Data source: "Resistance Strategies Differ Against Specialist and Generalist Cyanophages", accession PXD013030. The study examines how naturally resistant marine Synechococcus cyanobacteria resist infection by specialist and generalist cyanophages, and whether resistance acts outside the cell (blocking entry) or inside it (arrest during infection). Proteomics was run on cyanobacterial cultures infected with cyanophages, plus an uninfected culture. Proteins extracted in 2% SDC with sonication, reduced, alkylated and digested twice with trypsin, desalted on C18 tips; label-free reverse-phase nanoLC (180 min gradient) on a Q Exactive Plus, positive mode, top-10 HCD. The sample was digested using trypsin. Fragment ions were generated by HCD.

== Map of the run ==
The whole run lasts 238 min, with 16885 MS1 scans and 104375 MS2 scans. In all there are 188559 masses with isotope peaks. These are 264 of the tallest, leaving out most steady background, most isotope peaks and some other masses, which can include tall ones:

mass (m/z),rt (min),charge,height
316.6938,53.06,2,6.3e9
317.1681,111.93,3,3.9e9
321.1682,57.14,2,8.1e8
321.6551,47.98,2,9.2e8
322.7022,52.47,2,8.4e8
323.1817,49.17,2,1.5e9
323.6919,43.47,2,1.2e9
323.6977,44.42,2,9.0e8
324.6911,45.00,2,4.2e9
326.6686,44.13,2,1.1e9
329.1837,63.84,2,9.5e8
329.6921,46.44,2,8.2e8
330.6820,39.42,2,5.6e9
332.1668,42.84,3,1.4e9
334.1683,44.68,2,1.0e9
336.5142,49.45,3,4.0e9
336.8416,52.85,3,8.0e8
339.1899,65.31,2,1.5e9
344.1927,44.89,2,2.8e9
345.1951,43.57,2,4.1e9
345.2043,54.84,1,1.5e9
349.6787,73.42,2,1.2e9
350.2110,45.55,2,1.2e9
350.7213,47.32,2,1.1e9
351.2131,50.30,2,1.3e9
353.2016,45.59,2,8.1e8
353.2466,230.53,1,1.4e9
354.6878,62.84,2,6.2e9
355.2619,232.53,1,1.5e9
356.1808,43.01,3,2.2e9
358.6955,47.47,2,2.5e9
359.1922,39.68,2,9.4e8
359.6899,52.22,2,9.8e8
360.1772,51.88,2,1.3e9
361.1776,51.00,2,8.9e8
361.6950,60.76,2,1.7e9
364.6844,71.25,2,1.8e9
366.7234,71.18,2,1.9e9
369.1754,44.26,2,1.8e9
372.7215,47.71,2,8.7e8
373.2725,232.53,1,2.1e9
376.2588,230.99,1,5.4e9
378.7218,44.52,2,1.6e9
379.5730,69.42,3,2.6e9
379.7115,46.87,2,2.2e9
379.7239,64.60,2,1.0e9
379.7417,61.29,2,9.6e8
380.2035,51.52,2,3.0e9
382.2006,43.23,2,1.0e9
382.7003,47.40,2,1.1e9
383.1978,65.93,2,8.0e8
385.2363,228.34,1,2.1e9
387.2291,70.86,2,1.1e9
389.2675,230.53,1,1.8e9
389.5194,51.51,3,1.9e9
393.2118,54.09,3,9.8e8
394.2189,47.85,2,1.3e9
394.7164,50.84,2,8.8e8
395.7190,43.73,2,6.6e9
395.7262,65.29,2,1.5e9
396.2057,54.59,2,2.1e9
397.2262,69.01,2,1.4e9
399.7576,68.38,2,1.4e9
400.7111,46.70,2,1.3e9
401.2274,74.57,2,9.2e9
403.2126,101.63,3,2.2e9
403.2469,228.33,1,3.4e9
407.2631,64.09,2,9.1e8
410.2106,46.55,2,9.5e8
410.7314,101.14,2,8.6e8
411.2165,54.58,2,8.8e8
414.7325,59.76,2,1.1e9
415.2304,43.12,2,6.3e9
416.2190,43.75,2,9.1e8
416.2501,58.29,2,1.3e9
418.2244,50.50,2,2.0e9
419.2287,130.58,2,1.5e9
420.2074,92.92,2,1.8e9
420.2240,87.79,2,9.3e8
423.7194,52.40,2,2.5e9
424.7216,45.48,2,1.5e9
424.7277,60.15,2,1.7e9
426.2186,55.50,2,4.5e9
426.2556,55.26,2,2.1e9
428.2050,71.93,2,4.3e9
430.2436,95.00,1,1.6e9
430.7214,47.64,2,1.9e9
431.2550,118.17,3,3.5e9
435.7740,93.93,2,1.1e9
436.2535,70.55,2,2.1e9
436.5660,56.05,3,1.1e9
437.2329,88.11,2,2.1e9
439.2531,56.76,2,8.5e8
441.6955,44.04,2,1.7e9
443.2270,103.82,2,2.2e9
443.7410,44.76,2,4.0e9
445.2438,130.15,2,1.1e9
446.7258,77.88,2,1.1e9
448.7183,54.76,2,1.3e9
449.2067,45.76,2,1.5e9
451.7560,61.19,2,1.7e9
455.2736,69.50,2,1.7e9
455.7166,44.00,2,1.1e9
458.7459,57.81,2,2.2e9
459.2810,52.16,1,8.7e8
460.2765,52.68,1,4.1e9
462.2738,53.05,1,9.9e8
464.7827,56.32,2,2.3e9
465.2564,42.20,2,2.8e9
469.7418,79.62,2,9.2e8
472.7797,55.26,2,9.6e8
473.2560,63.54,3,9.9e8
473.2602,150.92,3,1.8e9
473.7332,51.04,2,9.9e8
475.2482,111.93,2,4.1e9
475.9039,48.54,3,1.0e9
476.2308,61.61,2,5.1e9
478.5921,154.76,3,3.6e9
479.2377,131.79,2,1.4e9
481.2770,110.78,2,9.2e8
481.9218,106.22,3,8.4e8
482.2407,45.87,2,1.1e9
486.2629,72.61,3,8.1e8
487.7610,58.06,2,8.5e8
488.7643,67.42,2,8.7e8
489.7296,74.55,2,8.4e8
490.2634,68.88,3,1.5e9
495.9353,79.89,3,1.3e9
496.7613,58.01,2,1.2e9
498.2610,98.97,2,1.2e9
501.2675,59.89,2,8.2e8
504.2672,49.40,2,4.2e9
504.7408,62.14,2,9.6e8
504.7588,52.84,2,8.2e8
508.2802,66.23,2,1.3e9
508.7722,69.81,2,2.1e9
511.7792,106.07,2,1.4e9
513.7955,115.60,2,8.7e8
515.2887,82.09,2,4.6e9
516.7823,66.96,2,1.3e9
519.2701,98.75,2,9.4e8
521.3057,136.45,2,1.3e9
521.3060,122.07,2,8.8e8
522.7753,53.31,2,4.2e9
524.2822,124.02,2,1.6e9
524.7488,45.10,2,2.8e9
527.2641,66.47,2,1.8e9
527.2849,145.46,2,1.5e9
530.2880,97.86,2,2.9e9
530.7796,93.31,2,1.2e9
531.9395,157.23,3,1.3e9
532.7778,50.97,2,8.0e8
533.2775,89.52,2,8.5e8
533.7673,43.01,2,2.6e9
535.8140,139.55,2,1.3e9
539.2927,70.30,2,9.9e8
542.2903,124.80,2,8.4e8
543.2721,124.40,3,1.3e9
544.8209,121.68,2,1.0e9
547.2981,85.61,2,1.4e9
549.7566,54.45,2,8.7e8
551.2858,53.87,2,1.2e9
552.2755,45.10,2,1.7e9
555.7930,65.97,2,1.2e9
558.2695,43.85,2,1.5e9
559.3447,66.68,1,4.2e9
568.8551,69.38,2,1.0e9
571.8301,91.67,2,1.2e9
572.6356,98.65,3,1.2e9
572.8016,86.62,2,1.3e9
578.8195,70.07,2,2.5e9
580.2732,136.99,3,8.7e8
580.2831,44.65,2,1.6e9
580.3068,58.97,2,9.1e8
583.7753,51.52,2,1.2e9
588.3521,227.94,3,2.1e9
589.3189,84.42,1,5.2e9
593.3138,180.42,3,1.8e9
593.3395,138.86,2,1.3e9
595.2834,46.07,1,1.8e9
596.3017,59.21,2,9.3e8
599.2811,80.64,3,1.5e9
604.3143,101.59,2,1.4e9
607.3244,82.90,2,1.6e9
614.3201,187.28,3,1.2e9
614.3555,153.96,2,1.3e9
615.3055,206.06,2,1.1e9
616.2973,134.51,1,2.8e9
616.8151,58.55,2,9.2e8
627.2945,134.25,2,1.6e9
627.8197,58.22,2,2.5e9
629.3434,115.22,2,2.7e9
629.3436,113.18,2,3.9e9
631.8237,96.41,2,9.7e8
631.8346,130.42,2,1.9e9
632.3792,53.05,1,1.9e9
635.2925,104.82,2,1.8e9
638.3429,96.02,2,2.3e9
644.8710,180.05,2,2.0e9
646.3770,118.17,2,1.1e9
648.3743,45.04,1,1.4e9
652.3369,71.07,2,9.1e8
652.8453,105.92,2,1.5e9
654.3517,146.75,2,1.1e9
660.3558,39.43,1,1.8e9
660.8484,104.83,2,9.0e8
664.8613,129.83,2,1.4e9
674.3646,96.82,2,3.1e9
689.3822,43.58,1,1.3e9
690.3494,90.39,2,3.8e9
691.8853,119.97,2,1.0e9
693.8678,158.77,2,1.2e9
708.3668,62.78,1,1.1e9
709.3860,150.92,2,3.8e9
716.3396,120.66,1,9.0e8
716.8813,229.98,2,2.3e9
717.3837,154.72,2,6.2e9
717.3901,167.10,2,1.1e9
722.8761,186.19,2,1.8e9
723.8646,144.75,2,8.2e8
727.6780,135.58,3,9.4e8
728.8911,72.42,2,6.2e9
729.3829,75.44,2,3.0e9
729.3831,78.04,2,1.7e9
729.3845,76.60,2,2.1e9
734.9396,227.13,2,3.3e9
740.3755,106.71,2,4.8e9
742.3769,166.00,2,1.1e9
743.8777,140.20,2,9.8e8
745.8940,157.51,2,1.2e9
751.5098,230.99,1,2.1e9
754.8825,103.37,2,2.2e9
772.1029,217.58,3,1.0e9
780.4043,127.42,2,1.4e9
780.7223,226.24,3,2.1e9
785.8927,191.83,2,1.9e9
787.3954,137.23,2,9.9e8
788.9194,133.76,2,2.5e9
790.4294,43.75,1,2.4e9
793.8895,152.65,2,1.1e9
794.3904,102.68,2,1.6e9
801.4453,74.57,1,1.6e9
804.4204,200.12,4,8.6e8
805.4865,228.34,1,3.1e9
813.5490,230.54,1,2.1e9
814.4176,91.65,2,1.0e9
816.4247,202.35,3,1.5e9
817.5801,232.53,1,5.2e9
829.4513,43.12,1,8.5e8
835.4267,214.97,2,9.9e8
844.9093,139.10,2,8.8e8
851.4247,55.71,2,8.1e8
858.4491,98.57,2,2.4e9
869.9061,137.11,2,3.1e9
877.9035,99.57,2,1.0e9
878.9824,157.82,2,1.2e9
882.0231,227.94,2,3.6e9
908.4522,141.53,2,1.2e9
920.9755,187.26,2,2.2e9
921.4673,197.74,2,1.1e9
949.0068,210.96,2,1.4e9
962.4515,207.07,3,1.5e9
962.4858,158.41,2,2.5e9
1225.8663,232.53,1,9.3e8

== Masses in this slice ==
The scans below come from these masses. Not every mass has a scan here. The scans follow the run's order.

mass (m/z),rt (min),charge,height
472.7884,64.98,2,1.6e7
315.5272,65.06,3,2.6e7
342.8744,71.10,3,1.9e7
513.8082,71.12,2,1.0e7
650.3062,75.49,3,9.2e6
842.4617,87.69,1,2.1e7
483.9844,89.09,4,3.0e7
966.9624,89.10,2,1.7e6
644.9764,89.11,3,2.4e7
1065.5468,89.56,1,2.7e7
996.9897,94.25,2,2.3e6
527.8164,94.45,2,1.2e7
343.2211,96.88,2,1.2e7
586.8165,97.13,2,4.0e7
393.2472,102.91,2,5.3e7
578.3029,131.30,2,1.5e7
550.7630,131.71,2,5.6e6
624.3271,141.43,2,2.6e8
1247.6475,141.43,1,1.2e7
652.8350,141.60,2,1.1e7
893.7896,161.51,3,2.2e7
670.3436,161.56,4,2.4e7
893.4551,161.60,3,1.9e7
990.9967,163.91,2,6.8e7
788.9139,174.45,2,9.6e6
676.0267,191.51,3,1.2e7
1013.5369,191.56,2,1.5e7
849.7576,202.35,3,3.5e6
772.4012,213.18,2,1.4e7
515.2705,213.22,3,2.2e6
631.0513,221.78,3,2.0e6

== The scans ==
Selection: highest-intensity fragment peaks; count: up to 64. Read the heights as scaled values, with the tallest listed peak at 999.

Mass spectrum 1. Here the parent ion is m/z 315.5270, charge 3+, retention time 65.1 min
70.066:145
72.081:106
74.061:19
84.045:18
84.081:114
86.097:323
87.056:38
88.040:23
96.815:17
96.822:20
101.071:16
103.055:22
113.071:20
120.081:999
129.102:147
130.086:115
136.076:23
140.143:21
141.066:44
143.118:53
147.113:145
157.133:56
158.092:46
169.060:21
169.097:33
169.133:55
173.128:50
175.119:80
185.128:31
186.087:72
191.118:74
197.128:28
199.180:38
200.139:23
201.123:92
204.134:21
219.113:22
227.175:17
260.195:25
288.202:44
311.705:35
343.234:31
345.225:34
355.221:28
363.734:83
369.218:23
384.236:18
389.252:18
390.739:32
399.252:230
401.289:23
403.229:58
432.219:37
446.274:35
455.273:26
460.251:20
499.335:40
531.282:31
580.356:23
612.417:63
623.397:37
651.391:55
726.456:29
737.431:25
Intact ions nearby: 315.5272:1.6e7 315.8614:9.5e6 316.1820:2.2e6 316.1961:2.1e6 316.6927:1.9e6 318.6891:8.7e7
Labelled peaks:
- 147.113: y1+ +K
- 74.061: y1++
- 343.234: y3+ +PV
- 499.335: y4+ +R
- 612.417: y5+ +L
- 726.456: y6+ +N
- 363.734: y6++
- 399.252: y7++ +A
- 219.113: b2+ +FA
- 129.102: y1-H2O+
- 130.086: y1-NH3+
- 355.221: y6-NH3++
- 390.739: y7-NH3++
- 191.118: a2+
- 158.092: int. AN-CO
- 169.133: int. PV-CO
- 186.087: int. AN
- 197.128: int. PV
- 384.236: int. NLR
- 455.273: int. ANLR
- 70.066: imm P
- 72.081: imm V
- 84.081: imm K-NH3
- 86.097: imm L/I
- 87.056: imm N
- 120.081: imm F
Call: FANLRPVK
Certainty: 99%

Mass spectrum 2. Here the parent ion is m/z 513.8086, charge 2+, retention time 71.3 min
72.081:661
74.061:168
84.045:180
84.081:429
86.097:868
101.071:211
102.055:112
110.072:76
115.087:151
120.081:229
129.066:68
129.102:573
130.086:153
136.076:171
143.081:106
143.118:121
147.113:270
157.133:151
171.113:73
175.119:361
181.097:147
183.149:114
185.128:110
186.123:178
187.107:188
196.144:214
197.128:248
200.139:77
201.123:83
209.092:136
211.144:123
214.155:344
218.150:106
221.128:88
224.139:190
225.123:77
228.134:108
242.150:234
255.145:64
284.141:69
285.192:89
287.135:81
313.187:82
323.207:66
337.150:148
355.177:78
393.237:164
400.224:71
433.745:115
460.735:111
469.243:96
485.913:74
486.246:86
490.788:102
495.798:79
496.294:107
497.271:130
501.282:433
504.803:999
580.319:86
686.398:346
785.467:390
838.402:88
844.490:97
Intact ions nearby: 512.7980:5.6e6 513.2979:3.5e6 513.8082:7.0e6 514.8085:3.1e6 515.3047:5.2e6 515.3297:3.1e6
Labelled peaks:
- 147.113: y1+ +K
- 218.150: y2+ +A
- 501.282: y4+ +PW
- 686.398: y6+ +GK
- 785.467: y7+ +V
- 393.237: y7++
- 242.150: b2+ +QL
- 129.102: y1-H2O+
- 130.086: y1-NH3+
- 200.139: y2-H2O+
- 201.123: y2-NH3+
- 224.139: b2-H2O+
- 225.123: b2-NH3+
- 323.207: b3-H2O+
- 101.071: a1+
- 214.155: a2+
- 504.803: prec-H2O++
- 186.123: int. GK
- 284.141: int. PW
- 285.192: int. VGK
- 355.177: int. PWA
- 72.081: imm V
- 84.045: imm Q-NH3
- 84.081: imm K-NH3
- 86.097: imm L/I
Call: QLVGKPWAK
Certainty: 99%

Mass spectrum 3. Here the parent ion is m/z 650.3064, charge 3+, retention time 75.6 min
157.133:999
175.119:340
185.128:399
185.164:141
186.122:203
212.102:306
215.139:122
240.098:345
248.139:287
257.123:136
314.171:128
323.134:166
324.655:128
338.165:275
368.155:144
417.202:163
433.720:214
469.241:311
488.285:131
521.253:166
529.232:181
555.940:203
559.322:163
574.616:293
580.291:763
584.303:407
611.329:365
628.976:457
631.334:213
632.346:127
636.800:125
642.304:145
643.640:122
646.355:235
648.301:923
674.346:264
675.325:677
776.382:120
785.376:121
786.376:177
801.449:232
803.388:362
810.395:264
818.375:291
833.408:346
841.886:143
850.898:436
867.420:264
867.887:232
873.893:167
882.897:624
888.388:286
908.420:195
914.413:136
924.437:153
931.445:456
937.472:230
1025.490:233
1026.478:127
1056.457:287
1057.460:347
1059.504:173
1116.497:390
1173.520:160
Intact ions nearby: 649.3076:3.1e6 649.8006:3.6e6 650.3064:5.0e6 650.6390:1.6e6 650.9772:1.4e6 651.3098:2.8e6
Labelled peaks:
- 648.301: y5+
- 324.655: y5++
- 818.375: y14++
- 882.897: y15++ +E
- 185.128: b2+ +AI
- 314.171: b3+ +E
- 888.388: b8+
- 1116.497: b10+ +LD
- 1173.520: b11+ +G
- 584.303: y5-CH4SO+
- 786.376: y14-CH4SO++
- 850.898: y15-CH4SO++
- 873.893: y15-H2O++
- 642.304: b12-H2O++
- 157.133: a2+
- 628.976: prec-CH4SO+++
Call: AIEMGRDDLDGKPEQM[Oxidation]K
Certainty: 90%

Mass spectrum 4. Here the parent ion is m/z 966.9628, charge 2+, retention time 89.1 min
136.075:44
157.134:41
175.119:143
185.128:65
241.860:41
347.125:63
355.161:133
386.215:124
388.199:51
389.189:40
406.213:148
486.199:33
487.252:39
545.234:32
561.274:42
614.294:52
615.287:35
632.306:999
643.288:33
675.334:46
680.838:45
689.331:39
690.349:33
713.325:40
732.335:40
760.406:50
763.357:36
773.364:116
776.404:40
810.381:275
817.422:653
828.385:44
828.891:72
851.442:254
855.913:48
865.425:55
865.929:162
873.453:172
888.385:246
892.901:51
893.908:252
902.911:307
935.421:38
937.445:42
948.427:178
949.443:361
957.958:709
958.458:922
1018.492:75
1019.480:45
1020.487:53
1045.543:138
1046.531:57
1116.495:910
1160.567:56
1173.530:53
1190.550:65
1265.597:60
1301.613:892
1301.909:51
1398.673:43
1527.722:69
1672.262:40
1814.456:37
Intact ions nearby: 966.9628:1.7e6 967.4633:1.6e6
Relative to scan 3, this peptide measures about 15.99 Da lighter. Shared peaks include that scan's b2+, b8+, b10+ and b11+. Moved by the same mass, divided by the ion's charge: that scan's y5+ to 632.306, y14++ to 810.381.
Labelled peaks:
- 406.213: y3+ +QMK
- 632.306: y5+ +PE
- 760.406: y6+ +K
- 817.422: y7+ +G
- 1045.543: y9+ +LD
- 1160.567: y10+ +D
- 810.381: y14++
- 185.128: b2+ +AI
- 773.364: b7+
- 888.385: b8+ +D
- 1116.495: b10+ +LD
- 1173.530: b11+ +G
- 1301.613: b12+ +K
- 1398.673: b13+ +P
- 1527.722: b14+ +E
- 828.385: b15++ +Q
- 893.908: b16++ +M
- 388.199: y3-H2O+
- 389.189: y3-NH3+
- 614.294: y5-H2O+
- 615.287: y5-NH3+
- 157.134: a2+
- 957.958: prec-H2O++
- 958.458: prec-NH3++
- 355.161: int. PEQ
- 486.199: int. PEQM
- 828.891: b15++ isotope
Call: AIEMGRDDLDGKPEQMK
Certainty: 99%

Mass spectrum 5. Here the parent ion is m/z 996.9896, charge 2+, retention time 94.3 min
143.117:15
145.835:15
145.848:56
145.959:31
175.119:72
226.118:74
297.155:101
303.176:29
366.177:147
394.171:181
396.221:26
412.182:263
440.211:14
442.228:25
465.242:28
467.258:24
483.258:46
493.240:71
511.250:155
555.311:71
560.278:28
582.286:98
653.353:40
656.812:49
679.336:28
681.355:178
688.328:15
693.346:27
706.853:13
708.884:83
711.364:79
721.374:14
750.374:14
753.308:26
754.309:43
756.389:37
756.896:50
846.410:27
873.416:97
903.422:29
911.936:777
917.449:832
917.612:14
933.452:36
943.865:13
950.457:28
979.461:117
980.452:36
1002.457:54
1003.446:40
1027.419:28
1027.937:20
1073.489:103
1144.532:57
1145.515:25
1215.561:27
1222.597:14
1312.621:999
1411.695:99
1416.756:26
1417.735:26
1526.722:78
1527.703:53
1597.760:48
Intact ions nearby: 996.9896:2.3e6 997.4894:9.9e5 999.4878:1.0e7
Labelled peaks:
- 175.119: y1+ +R
- 303.176: y2+ +Q
- 560.278: y4+ +QE
- 688.328: y5+ +Q
- 873.416: y7+ +GQ
- 1002.457: y8+ +E
- 1073.489: y9+ +A
- 1144.532: y10+ +A
- 1215.561: y11+ +A
- 1312.621: y12+ +P
- 656.812: y12++
- 1411.695: y13+ +V
- 1526.722: y14+ +D
- 1597.760: y15+ +A
- 911.936: y18++ +PGA
- 396.221: b5+
- 467.258: b6+ +A
- 582.286: b7+ +D
- 681.355: b8+ +V
- 903.422: y18-NH3++
- 143.117: a2+
- 226.118: int. PGA
- 297.155: int. PGAA
- 412.182: int. PGAAD
- 440.211: int. PAAAE
- 511.250: int. PGAADV
Call: AVPGAADVPAAAEGQQQEQR
Certainty: 99%

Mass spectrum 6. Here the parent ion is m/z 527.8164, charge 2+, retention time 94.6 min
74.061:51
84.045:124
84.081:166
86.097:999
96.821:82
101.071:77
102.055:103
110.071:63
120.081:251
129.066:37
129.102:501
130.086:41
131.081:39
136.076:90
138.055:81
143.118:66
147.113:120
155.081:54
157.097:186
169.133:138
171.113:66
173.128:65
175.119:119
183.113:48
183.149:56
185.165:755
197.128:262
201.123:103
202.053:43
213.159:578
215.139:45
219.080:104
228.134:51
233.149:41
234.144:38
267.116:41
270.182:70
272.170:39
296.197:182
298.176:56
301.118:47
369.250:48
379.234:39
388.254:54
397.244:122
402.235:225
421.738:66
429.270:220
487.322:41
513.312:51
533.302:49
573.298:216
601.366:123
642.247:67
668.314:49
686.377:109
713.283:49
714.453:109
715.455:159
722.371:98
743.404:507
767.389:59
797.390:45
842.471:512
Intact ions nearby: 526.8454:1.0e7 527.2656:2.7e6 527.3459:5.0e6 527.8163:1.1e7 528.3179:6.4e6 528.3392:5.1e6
Labelled peaks:
- 147.113: y1+ +K
- 402.235: y4+ +PGT
- 573.298: y6+ +GN
- 686.377: y7+ +L
- 743.404: y8+ +G
- 842.471: y9+ +V
- 421.738: y9++
- 213.159: b2+ +LV
- 369.250: b4+ +VG
- 129.102: y1-H2O+
- 130.086: y1-NH3+
- 185.165: a2+
- 143.118: int. GL-CO
- 155.081: int. PG
- 157.097: int. VG
- 171.113: int. GL
- 228.134: int. GLG
- 270.182: int. VGL
- 74.061: imm T
- 84.081: imm K-NH3
- 86.097: imm L/I
Call: LVVGLGNPGTK
Certainty: 99%

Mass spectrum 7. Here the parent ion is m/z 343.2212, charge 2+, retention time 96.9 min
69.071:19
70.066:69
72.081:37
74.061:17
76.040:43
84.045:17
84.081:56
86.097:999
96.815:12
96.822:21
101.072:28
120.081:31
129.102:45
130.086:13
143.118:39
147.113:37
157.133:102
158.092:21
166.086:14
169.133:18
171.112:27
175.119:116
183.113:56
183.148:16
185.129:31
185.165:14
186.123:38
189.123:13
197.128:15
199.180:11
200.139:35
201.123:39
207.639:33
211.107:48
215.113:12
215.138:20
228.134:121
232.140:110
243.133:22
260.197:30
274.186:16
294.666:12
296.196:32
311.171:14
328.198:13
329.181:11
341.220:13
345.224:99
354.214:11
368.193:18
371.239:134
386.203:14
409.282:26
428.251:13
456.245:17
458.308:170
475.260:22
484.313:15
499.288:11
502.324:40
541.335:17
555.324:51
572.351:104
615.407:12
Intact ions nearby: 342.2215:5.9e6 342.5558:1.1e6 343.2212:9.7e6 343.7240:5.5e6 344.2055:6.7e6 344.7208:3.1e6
Labelled peaks:
- 175.119: y1+ +R
- 232.140: y2+ +G
- 345.224: y3+ +I
- 458.308: y4+ +L
- 171.112: b2+ +GI
- 228.134: b3+ +G
- 341.220: b4+ +L
- 158.092: y1-NH3+
- 215.113: y2-NH3+
- 328.198: y3-NH3+
- 143.118: a2+
- 200.139: a3+
- 86.097: imm L/I
Call: GIGLIGR
Certainty: 85%

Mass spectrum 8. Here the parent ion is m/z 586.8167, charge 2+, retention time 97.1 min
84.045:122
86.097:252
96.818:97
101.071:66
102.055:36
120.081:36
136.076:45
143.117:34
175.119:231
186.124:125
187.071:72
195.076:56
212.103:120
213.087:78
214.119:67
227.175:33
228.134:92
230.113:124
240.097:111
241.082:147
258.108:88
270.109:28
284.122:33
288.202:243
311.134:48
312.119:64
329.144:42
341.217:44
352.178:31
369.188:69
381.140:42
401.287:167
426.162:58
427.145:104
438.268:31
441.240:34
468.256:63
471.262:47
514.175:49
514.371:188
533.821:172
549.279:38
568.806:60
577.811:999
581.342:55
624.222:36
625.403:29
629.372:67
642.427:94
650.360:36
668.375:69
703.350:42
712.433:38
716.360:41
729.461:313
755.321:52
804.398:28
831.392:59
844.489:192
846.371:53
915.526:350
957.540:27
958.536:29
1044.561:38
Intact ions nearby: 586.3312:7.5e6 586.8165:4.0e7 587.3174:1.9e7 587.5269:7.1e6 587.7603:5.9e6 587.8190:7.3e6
Labelled peaks:
- 175.119: y1+ +R
- 288.202: y2+ +L
- 401.287: y3+ +I
- 514.371: y4+ +L
- 642.427: y5+ +Q
- 729.461: y6+ +S
- 844.489: y7+ +D
- 915.526: y8+ +A
- 1044.561: y9+ +E
- 258.108: b2+ +QE
- 329.144: b3+ +A
- 625.403: y5-NH3+
- 712.433: y6-NH3+
- 240.097: b2-H2O+
- 241.082: b2-NH3+
- 311.134: b3-H2O+
- 312.119: b3-NH3+
- 426.162: b4-H2O+
- 427.145: b4-NH3+
- 514.175: b5-NH3+
- 755.321: b7-NH3+
- 101.071: a1+
- 230.113: a2+
- 577.811: prec-H2O++
- 187.071: int. AD
- 227.175: int. LI
- 84.045: imm E-H2O
- 86.097: imm L/I
- 102.055: imm E
Call: QEADSQLILR
Certainty: 99%

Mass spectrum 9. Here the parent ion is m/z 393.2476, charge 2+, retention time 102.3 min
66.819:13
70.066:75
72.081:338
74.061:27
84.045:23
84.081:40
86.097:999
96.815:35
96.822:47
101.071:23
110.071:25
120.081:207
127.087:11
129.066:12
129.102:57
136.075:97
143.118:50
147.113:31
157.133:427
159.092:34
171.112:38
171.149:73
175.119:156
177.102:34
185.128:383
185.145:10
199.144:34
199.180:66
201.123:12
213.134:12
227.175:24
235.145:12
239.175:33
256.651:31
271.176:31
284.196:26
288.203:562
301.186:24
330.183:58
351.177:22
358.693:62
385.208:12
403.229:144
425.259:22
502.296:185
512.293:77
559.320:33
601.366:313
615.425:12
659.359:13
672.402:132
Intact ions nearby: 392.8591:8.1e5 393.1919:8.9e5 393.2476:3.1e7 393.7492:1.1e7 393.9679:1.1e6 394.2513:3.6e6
Labelled peaks:
- 175.119: y1+ +R
- 288.203: y2+ +L
- 403.229: y3+ +D
- 502.296: y4+ +V
- 601.366: y5+ +V
- 301.186: y5++
- 672.402: y6+ +A
- 185.128: b2+ +LA
- 284.196: b3+ +V
- 271.176: y2-NH3+
- 157.133: a2+
- 143.118: int. AV-CO
- 171.112: int. AV
- 171.149: int. VV-CO
- 199.144: int. VV
- 385.208: int. AVVD
- 72.081: imm V
- 86.097: imm L/I
Call: LAVVDLR
Certainty: 90%

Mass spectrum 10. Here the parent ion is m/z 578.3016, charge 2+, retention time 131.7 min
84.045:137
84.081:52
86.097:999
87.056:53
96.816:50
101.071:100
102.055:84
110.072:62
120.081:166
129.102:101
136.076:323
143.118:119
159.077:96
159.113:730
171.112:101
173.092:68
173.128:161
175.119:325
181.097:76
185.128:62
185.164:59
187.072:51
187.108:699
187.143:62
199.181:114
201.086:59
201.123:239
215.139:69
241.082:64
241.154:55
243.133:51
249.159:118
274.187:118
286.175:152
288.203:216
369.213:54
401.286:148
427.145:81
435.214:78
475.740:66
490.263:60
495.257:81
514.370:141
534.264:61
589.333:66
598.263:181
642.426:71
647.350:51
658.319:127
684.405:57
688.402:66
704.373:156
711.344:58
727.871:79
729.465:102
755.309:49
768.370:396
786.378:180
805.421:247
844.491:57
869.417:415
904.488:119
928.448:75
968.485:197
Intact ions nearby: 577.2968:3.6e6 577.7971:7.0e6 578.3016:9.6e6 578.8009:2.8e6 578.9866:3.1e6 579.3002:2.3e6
Against scan 8, this peptide measures about 17.03 Da lighter. The peaks in common include scan 8's y1+, y2+, y3+, y4+, y5+, y6+ and y7+. Shifted by that mass: scan 8's b2+ to 241.082.
Labelled peaks:
- 175.119: y1+ +R
- 288.203: y2+ +L
- 401.286: y3+ +I
- 514.370: y4+ +L
- 642.426: y5+ +Q
- 729.465: y6+ +S
- 844.491: y7+ +D
- 241.082: b2+ +[Gln->pyro-Glu]-QE
- 427.145: b4+ +AD
- 84.045: a1+
- 86.097: imm L/I
- 101.071: imm Q
- 102.055: imm E
Call: [Gln->pyro-Glu]-QEADSQLILR
Certainty: 99%

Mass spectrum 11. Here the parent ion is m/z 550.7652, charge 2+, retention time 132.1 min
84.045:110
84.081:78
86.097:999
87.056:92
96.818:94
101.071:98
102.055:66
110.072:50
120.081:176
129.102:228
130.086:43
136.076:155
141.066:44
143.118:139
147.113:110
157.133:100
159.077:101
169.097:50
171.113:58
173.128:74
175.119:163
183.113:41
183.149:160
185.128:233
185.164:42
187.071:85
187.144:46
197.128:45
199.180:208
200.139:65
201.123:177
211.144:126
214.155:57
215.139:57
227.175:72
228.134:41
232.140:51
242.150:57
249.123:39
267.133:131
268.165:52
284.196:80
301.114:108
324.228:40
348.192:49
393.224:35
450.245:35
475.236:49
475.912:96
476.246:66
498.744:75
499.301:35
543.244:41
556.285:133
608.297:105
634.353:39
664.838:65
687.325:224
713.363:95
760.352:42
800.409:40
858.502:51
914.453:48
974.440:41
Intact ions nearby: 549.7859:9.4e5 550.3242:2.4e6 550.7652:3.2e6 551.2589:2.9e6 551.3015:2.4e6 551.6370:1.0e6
Labelled peaks:
- 175.119: y1+ +R
- 393.224: y3+ +FA
- 556.285: y4+ +Y
- 687.325: y5+ +M
- 800.409: y6+ +I
- 914.453: y7+ +N
- 187.071: b2+ +GE
- 301.114: b3+ +N
- 159.077: a2+
- 84.045: imm E-H2O
- 86.097: imm L/I
- 87.056: imm N
- 102.055: imm E
- 120.081: imm F
- 136.076: imm Y
Call: GENIMYFAR
Certainty: 99%

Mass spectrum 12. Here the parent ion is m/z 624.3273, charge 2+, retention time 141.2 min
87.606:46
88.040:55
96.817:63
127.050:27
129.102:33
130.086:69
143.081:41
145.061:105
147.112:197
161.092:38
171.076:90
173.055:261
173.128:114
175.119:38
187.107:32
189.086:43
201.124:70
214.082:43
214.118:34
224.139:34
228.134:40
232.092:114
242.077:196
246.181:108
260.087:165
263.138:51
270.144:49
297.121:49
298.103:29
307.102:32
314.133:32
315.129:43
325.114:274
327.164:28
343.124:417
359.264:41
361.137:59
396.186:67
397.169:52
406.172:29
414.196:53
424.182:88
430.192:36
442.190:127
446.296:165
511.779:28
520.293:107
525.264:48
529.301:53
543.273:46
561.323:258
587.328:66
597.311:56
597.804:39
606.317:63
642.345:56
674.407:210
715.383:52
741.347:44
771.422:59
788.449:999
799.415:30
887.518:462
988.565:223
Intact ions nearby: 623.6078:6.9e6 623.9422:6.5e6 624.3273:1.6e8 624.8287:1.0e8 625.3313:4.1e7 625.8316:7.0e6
Labelled peaks:
- 147.112: y1+ +K
- 246.181: y2+ +V
- 359.264: y3+ +L
- 446.296: y4+ +S
- 561.323: y5+ +D
- 674.407: y6+ +L
- 788.449: y7+ +N
- 887.518: y8+ +V
- 988.565: y9+ +T
- 173.055: b2+ +DG
- 260.087: b3+ +S
- 361.137: b4+ +T
- 129.102: y1-H2O+
- 130.086: y1-NH3+
- 771.422: y7-NH3+
- 529.301: y10-H2O++
- 242.077: b3-H2O+
- 343.124: b4-H2O+
- 442.190: b5-H2O+
- 88.040: a1+
- 145.061: a2+
- 232.092: a3+
- 161.092: int. ST-CO
- 171.076: int. ST-H2O
- 173.128: int. TV-CO
- 189.086: int. ST
- 201.124: int. TV
- 214.118: int. VN
- 228.134: int. NL
- 430.192: int. NLDS
Call: DGSTVNLDSLVK
Certainty: 99%

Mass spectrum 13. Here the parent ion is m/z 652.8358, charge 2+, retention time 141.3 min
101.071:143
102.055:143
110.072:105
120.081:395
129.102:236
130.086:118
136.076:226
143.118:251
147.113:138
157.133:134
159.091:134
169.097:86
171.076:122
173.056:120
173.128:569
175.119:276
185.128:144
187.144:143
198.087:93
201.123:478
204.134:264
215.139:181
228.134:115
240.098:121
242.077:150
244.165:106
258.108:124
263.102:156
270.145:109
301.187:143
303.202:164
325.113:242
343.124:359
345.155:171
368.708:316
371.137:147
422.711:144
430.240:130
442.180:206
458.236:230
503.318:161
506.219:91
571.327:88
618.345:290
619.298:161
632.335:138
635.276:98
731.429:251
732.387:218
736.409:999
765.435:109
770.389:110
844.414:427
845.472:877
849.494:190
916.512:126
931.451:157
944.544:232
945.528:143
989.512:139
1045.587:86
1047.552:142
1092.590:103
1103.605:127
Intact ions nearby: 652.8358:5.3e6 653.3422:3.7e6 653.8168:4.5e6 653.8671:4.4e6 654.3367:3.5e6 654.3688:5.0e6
Labelled peaks: -
Call: unassigned

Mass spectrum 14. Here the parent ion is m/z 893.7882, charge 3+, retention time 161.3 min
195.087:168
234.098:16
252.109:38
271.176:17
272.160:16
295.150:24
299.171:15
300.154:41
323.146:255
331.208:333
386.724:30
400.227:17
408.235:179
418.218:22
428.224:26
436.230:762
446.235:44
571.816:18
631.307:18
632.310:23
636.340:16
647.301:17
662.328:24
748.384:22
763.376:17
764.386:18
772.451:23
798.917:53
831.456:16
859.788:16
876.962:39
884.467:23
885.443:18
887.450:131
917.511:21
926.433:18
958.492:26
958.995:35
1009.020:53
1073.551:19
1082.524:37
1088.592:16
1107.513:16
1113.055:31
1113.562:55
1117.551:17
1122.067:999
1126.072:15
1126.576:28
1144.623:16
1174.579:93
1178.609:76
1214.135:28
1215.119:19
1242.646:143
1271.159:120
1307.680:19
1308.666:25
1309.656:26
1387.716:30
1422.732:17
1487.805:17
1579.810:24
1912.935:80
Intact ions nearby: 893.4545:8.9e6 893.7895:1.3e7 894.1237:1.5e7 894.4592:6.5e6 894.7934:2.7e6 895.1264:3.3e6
Labelled peaks:
- 331.208: y3+ +GVR
- 446.235: y4+ +N[Deamidated]
- 386.724: y7++ +GIR
- 571.816: y10++ +IQE
- 636.340: y11++ +E
- 798.917: y14++ +PVE
- 876.962: y16++ +GV
- 958.492: y17++ +Y
- 1009.020: y18++ +T
- 1073.551: y19++ +E
- 1122.067: y20++ +P
- 1178.609: y21++ +I
- 1214.135: y22++ +A
- 1242.646: y23++ +G
- 1271.159: y24++ +G
- 195.087: b2+ +HG
- 252.109: b3+ +G
- 323.146: b4+ +A
- 436.230: b5+ +I
- 662.328: b7+ +PE
- 763.376: b8+ +T
- 926.433: b9+ +Y
- 1082.524: b11+ +GV
- 1174.579: b22++
- 428.224: y4-H2O+
- 884.467: y8-NH3+
- 1579.810: y14-NH3+
- 1113.055: y20-H2O++
- 1113.562: y20-NH3++
- 234.098: b3-H2O+
- 418.218: b5-H2O+
- 295.150: a4+
- 408.235: a5+
- 887.450: prec-H2O+++
- 299.171: int. GGAI
- 300.154: int. EGI
- 647.301: int. PETYGV
- 764.386: b8+ isotope
- 958.995: y17++ isotope
Call: HGGAIPETYGVPVEEIQEGIRN[Deamidated]GVR as its M+1 isotope
Certainty: 90%

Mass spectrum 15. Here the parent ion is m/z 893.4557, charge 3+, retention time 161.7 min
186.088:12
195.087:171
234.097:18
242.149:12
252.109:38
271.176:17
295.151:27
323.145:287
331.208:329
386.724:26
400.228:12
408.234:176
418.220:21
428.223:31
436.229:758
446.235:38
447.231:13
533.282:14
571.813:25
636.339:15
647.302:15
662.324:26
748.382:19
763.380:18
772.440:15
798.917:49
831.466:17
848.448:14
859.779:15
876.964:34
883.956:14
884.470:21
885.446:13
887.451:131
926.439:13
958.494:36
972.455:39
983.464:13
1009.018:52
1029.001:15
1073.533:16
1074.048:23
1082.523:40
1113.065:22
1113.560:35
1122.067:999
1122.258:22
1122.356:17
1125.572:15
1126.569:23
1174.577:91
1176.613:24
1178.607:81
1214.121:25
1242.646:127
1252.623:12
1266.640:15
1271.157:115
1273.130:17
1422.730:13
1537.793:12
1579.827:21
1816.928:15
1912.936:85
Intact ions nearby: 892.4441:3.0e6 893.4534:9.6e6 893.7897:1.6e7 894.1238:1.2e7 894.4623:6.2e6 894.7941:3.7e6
Labelled peaks:
- 331.208: y3+ +GVR
- 446.235: y4+ +N[Deamidated]
- 772.440: y7+ +GIR
- 386.724: y7++
- 571.813: y10++ +IQE
- 636.339: y11++ +E
- 798.917: y14++ +PVE
- 848.448: y15++ +V
- 876.964: y16++ +G
- 958.494: y17++ +Y
- 1009.018: y18++ +T
- 1073.533: y19++ +E
- 1122.067: y20++ +P
- 1178.607: y21++ +I
- 1214.121: y22++ +A
- 1242.646: y23++ +G
- 1271.157: y24++ +G
- 195.087: b2+ +HG
- 252.109: b3+ +G
- 323.145: b4+ +A
- 436.229: b5+ +I
- 533.282: b6+ +P
- 662.324: b7+ +E
- 926.439: b9+ +TY
- 983.464: b10+ +G
- 1082.523: b11+ +V
- 1174.577: b22++
- 1252.623: b24++ +GV
- 428.223: y4-H2O+
- 1113.065: y20-H2O++
- 1113.560: y20-NH3++
- 234.097: b3-H2O+
- 418.220: b5-H2O+
- 295.151: a4+
- 408.234: a5+
- 887.451: prec-H2O+++
- 186.088: int. GGA
- 242.149: int. IQ
- 647.302: int. PETYGV
Call: HGGAIPETYGVPVEEIQEGIRN[Deamidated]GVR
Certainty: 99%

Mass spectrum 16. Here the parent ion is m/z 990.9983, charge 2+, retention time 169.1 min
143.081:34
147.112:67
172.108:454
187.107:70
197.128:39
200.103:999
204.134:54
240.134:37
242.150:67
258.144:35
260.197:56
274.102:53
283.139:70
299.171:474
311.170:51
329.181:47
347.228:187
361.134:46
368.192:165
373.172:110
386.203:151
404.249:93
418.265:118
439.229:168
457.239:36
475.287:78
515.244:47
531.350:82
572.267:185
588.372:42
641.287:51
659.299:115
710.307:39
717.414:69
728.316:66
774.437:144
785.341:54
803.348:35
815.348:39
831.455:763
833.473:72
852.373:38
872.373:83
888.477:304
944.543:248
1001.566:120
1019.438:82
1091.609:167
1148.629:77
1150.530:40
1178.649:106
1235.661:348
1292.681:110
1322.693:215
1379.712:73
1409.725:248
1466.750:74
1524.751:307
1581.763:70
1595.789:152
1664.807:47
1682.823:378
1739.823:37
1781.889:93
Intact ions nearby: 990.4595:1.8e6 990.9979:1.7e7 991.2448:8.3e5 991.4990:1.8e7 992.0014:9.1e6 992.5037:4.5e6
Labelled peaks: -
Call: no confident match

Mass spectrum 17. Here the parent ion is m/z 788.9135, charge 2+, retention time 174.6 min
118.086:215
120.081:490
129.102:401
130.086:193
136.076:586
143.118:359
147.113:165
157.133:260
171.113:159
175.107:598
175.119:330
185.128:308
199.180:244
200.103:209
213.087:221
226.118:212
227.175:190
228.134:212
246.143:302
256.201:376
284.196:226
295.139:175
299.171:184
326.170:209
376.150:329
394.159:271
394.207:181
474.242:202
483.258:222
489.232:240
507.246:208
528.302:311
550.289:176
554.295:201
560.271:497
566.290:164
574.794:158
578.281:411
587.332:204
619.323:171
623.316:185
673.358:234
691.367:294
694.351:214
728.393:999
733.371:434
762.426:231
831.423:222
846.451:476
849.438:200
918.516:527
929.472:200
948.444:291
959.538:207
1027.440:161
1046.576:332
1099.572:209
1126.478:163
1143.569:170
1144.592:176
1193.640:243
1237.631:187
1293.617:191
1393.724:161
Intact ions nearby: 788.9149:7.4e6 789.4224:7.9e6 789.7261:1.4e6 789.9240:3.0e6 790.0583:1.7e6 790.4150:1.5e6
Labelled peaks:
- 118.086: y1+ +V
- 175.107: y2+ +G
- 246.143: y3+ +A
- 728.393: y9+
- 394.159: b3+ +ETY
- 507.246: b4+ +L
- 578.281: b5+ +A
- 691.367: b6+ +L
- 849.438: b8+ +GT
- 228.134: y3-H2O+
- 299.171: y4-H2O+
- 213.087: b2-H2O+
- 376.150: b3-H2O+
- 489.232: b4-H2O+
- 560.271: b5-H2O+
- 673.358: b6-H2O+
- 831.423: b8-H2O+
- 1143.569: b12-H2O+
- 550.289: a5+
- 200.103: int. AAG
- 226.118: int. PGA
- 483.258: int. PGASVA
- 136.076: imm Y
Call: ETYLALGTPGASVAAGV
Certainty: 99%

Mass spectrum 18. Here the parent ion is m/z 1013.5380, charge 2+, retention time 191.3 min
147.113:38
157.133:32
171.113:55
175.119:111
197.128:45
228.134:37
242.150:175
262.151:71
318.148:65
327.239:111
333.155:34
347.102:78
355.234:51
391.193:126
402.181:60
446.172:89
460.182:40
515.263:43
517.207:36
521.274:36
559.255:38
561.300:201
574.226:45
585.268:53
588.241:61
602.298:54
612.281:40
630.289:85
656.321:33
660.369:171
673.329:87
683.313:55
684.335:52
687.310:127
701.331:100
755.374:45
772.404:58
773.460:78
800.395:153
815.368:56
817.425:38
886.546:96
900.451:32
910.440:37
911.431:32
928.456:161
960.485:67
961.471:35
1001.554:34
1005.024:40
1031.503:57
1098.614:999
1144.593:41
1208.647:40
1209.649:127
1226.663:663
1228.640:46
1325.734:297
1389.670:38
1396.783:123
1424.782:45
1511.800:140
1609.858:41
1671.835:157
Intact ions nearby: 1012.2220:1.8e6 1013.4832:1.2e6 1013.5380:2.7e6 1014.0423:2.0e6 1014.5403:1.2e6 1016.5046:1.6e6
Labelled peaks:
- 175.119: y1+ +R
- 262.151: y2+ +S
- 391.193: y3+ +E
- 561.300: y5+ +GI
- 660.369: y6+ +V
- 773.460: y7+ +I
- 886.546: y8+ +L
- 1001.554: y9+ +D
- 1098.614: y10+ +P
- 1226.663: y11+ +Q
- 1325.734: y12+ +V
- 1396.783: y13+ +A
- 1511.800: y14+ +D
- 1671.835: y15+ +C[Carbamidomethyl]
- 171.113: b2+ +LG
- 242.150: b3+ +A
- 355.234: b4+ +I
- 515.263: b5+ +C[Carbamidomethyl]
- 630.289: b6+ +D
- 701.331: b7+ +A
- 800.395: b8+ +V
- 928.456: b9+ +Q
- 1209.649: y11-NH3+
- 612.281: b6-H2O+
- 683.313: b7-H2O+
- 910.440: b9-H2O+
- 911.431: b9-NH3+
- 327.239: a4+
- 602.298: a6+
- 673.329: a7+
- 772.404: a8+
- 1005.024: prec-NH3++
- 228.134: int. VQ
- 347.102: int. C[Carbamidomethyl]DA
- 402.181: int. GAIC[Carbamidomethyl]
- 446.172: int. C[Carbamidomethyl]DAV
- 460.182: int. AIC[Carbamidomethyl]D
Call: LGAIC[Carbamidomethyl]DAVQPDLIVGIESR
Certainty: 99%

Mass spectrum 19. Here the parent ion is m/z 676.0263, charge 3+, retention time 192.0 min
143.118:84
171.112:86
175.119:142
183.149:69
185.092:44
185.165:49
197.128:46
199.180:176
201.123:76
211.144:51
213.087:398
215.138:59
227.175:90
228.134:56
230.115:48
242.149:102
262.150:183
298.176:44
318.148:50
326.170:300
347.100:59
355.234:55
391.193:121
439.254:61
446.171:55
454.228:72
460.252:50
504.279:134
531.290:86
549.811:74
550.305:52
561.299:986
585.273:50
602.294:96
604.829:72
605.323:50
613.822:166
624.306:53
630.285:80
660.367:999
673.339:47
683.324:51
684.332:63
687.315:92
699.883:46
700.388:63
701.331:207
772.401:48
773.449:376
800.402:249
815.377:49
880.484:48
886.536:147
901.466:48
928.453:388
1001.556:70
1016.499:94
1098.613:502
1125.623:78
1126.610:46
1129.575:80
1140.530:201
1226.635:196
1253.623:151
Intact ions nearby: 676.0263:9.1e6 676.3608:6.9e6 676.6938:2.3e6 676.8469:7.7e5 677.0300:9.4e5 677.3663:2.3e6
The same neutral mass as scan 18, at another charge. Recurring here: scan 18's y2+, y3+, y5+, y6+, y7+, y8+, y9+ and y10+.
Labelled peaks:
- 175.119: y1+ +R
- 262.150: y2+ +S
- 391.193: y3+ +E
- 504.279: y4+ +I
- 561.299: y5+ +G
- 660.367: y6+ +V
- 773.449: y7+ +I
- 886.536: y8+ +L
- 1001.556: y9+ +D
- 1098.613: y10+ +P
- 549.811: y10++
- 171.112: b2+ +LG
- 242.149: b3+ +A
- 355.234: b4+ +I
- 630.285: b6+ +C[Carbamidomethyl]D
- 701.331: b7+ +A
- 800.402: b8+ +V
- 928.453: b9+ +Q
- 1140.530: b11+ +PD
- 1253.623: b12+ +L
- 604.829: y11-H2O++
- 605.323: y11-NH3++
- 683.324: b7-H2O+
- 143.118: a2+
- 602.294: a6+
- 772.401: a8+
- 185.092: int. PD-CO
- 199.180: int. LI-CO
- 213.087: int. PD
- 227.175: int. LI
- 228.134: int. VQ
- 326.170: int. PDL
- 347.100: int. C[Carbamidomethyl]DA
- 439.254: int. PDLI
- 446.171: int. C[Carbamidomethyl]DAV
- 454.228: int. QPDL
Call: LGAIC[Carbamidomethyl]DAVQPDLIVGIESR
Certainty: 99%

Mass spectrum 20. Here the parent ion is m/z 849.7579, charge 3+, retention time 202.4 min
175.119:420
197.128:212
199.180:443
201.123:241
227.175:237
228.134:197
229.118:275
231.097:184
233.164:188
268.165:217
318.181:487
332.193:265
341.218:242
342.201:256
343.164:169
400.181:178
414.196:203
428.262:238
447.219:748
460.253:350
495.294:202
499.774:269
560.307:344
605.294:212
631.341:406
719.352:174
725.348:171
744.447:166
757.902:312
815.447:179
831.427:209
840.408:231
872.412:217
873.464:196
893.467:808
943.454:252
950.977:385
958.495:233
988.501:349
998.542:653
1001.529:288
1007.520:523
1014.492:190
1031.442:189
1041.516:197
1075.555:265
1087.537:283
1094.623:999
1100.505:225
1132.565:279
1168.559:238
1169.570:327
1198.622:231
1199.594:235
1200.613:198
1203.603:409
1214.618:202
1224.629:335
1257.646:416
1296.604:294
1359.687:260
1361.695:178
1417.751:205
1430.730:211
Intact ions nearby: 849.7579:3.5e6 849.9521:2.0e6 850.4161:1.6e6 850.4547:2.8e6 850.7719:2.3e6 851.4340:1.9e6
Labelled peaks:
- 175.119: y1+ +R
- 998.542: y8+
- 499.774: y8++
- 1214.618: y10+ +SE
- 1361.695: y11+ +F
- 988.501: y17++
- 343.164: b4+
- 1168.559: b12-NH3+
- 1169.570: b12-NH3+ isotope
Call: GGDLEVSTGQLQFSEPQEWALVR as its M+1 isotope
Certainty: 80%

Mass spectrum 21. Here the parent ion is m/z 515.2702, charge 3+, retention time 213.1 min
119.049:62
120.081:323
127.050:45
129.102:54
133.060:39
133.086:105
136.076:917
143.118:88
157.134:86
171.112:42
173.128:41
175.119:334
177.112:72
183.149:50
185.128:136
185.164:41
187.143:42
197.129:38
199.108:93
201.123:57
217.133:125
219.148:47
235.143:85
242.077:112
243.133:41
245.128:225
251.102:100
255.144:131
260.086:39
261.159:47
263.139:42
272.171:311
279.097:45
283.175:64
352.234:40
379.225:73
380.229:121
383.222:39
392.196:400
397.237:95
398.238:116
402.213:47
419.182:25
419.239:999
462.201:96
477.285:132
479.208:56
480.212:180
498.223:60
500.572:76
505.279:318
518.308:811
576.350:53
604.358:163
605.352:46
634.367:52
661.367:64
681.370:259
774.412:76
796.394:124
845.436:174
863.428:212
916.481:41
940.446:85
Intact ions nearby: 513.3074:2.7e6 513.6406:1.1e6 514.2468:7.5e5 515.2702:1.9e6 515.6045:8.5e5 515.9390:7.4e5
Labelled peaks:
- 175.119: y1+ +R
- 272.171: y2+ +P
- 419.239: y3+ +F
- 518.308: y4+ +V
- 681.370: y5+ +Y
- 796.394: y6+ +D
- 940.446: y8+ +GS
- 245.128: b2+ +PF
- 392.196: b3+ +F
- 505.279: b4+ +L
- 661.367: b6+ +VG
- 863.428: b8+ +SD
- 255.144: y2-NH3+
- 402.213: y3-NH3+
- 217.133: a2+
- 477.285: a4+
- 235.143: int. YV-CO
- 242.077: int. GSD-H2O
- 251.102: int. DY-CO
- 260.086: int. GSD
- 261.159: int. FL
- 263.139: int. YV
- 279.097: int. DY
- 120.081: imm F
- 136.076: imm Y
Call: PFFLVGSDYVFPR
Certainty: 99%

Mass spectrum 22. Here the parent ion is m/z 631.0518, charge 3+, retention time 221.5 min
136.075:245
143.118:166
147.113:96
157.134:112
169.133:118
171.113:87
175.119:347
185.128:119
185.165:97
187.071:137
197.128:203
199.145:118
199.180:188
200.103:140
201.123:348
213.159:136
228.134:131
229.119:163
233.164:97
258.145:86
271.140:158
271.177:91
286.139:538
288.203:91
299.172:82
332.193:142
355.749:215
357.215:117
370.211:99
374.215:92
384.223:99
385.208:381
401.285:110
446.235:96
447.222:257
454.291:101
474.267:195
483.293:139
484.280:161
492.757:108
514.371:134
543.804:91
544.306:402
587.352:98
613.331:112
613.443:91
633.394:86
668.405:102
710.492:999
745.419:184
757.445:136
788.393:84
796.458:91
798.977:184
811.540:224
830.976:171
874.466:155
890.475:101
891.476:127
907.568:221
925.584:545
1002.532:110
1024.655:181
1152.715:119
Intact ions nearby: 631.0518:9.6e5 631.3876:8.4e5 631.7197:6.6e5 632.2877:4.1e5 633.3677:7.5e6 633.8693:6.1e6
Labelled peaks:
- 175.119: y1+ +R
- 288.203: y2+ +L
- 401.285: y3+ +L
- 514.371: y4+ +I
- 613.443: y5+ +V
- 710.492: y6+ +P
- 355.749: y6++
- 811.540: y7+ +T
- 925.584: y8+ +N
- 1024.655: y9+ +V
- 1152.715: y11+ +GA
- 187.071: b2+ +AD
- 286.139: b3+ +V
- 385.208: b4+ +V
- 484.280: b5+ +V
- 668.405: b7+ +LA
- 796.458: b9+ +AG
- 271.177: y2-NH3+
- 907.568: y8-H2O+
- 454.291: y8-H2O++
- 258.145: a3+
- 357.215: a4+
- 143.118: int. AV-CO
- 157.134: int. LA-CO
- 169.133: int. PV-CO
- 171.113: int. AV
- 185.128: int. LA
- 185.165: int. VL-CO
- 197.128: int. PV
- 199.145: int. VV
- 200.103: int. AAG
- 213.159: int. VL
- 228.134: int. GAV
- 271.140: int. AAGA
- 299.172: int. AGAV
Call: ADVVVLAAGAVNTPVILLR
Certainty: 99%
Further peaks fit a co-eluting peptide: GM[Oxidation]ELLDLVQEGTLGLER (3+), giving y4+ 474.267, y5+ 587.352, y7+ 745.419, y8+ 874.466

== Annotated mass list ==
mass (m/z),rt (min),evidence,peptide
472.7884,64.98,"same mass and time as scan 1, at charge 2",FANLRPVK
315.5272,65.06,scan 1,FANLRPVK
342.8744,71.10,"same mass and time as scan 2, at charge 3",QLVGKPWAK
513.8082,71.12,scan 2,QLVGKPWAK
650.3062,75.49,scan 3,AIEMGRDDLDGKPEQM[Oxidation]K
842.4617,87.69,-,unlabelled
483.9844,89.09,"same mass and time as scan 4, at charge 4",AIEMGRDDLDGKPEQMK
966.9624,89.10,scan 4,AIEMGRDDLDGKPEQMK
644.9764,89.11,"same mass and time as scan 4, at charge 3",AIEMGRDDLDGKPEQMK
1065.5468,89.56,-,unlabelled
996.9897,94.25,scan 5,AVPGAADVPAAAEGQQQEQR
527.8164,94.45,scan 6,LVVGLGNPGTK
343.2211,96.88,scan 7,GIGLIGR
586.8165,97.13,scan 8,QEADSQLILR
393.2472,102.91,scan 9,LAVVDLR
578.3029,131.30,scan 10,[Gln->pyro-Glu]-QEADSQLILR
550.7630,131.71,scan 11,GENIMYFAR
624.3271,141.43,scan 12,DGSTVNLDSLVK
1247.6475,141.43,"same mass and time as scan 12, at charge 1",DGSTVNLDSLVK
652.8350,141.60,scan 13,unlabelled
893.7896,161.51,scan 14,HGGAIPETYGVPVEEIQEGIRN[Deamidated]GVR as its M+1 isotope
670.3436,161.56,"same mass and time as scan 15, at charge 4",HGGAIPETYGVPVEEIQEGIRN[Deamidated]GVR
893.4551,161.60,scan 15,HGGAIPETYGVPVEEIQEGIRN[Deamidated]GVR
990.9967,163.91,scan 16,unlabelled
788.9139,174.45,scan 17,ETYLALGTPGASVAAGV
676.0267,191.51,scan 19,LGAIC[Carbamidomethyl]DAVQPDLIVGIESR
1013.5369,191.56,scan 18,LGAIC[Carbamidomethyl]DAVQPDLIVGIESR
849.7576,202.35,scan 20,GGDLEVSTGQLQFSEPQEWALVR as its M+1 isotope (uncertain)
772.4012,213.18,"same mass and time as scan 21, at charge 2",PFFLVGSDYVFPR
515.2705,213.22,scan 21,PFFLVGSDYVFPR
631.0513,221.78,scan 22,ADVVVLAAGAVNTPVILLR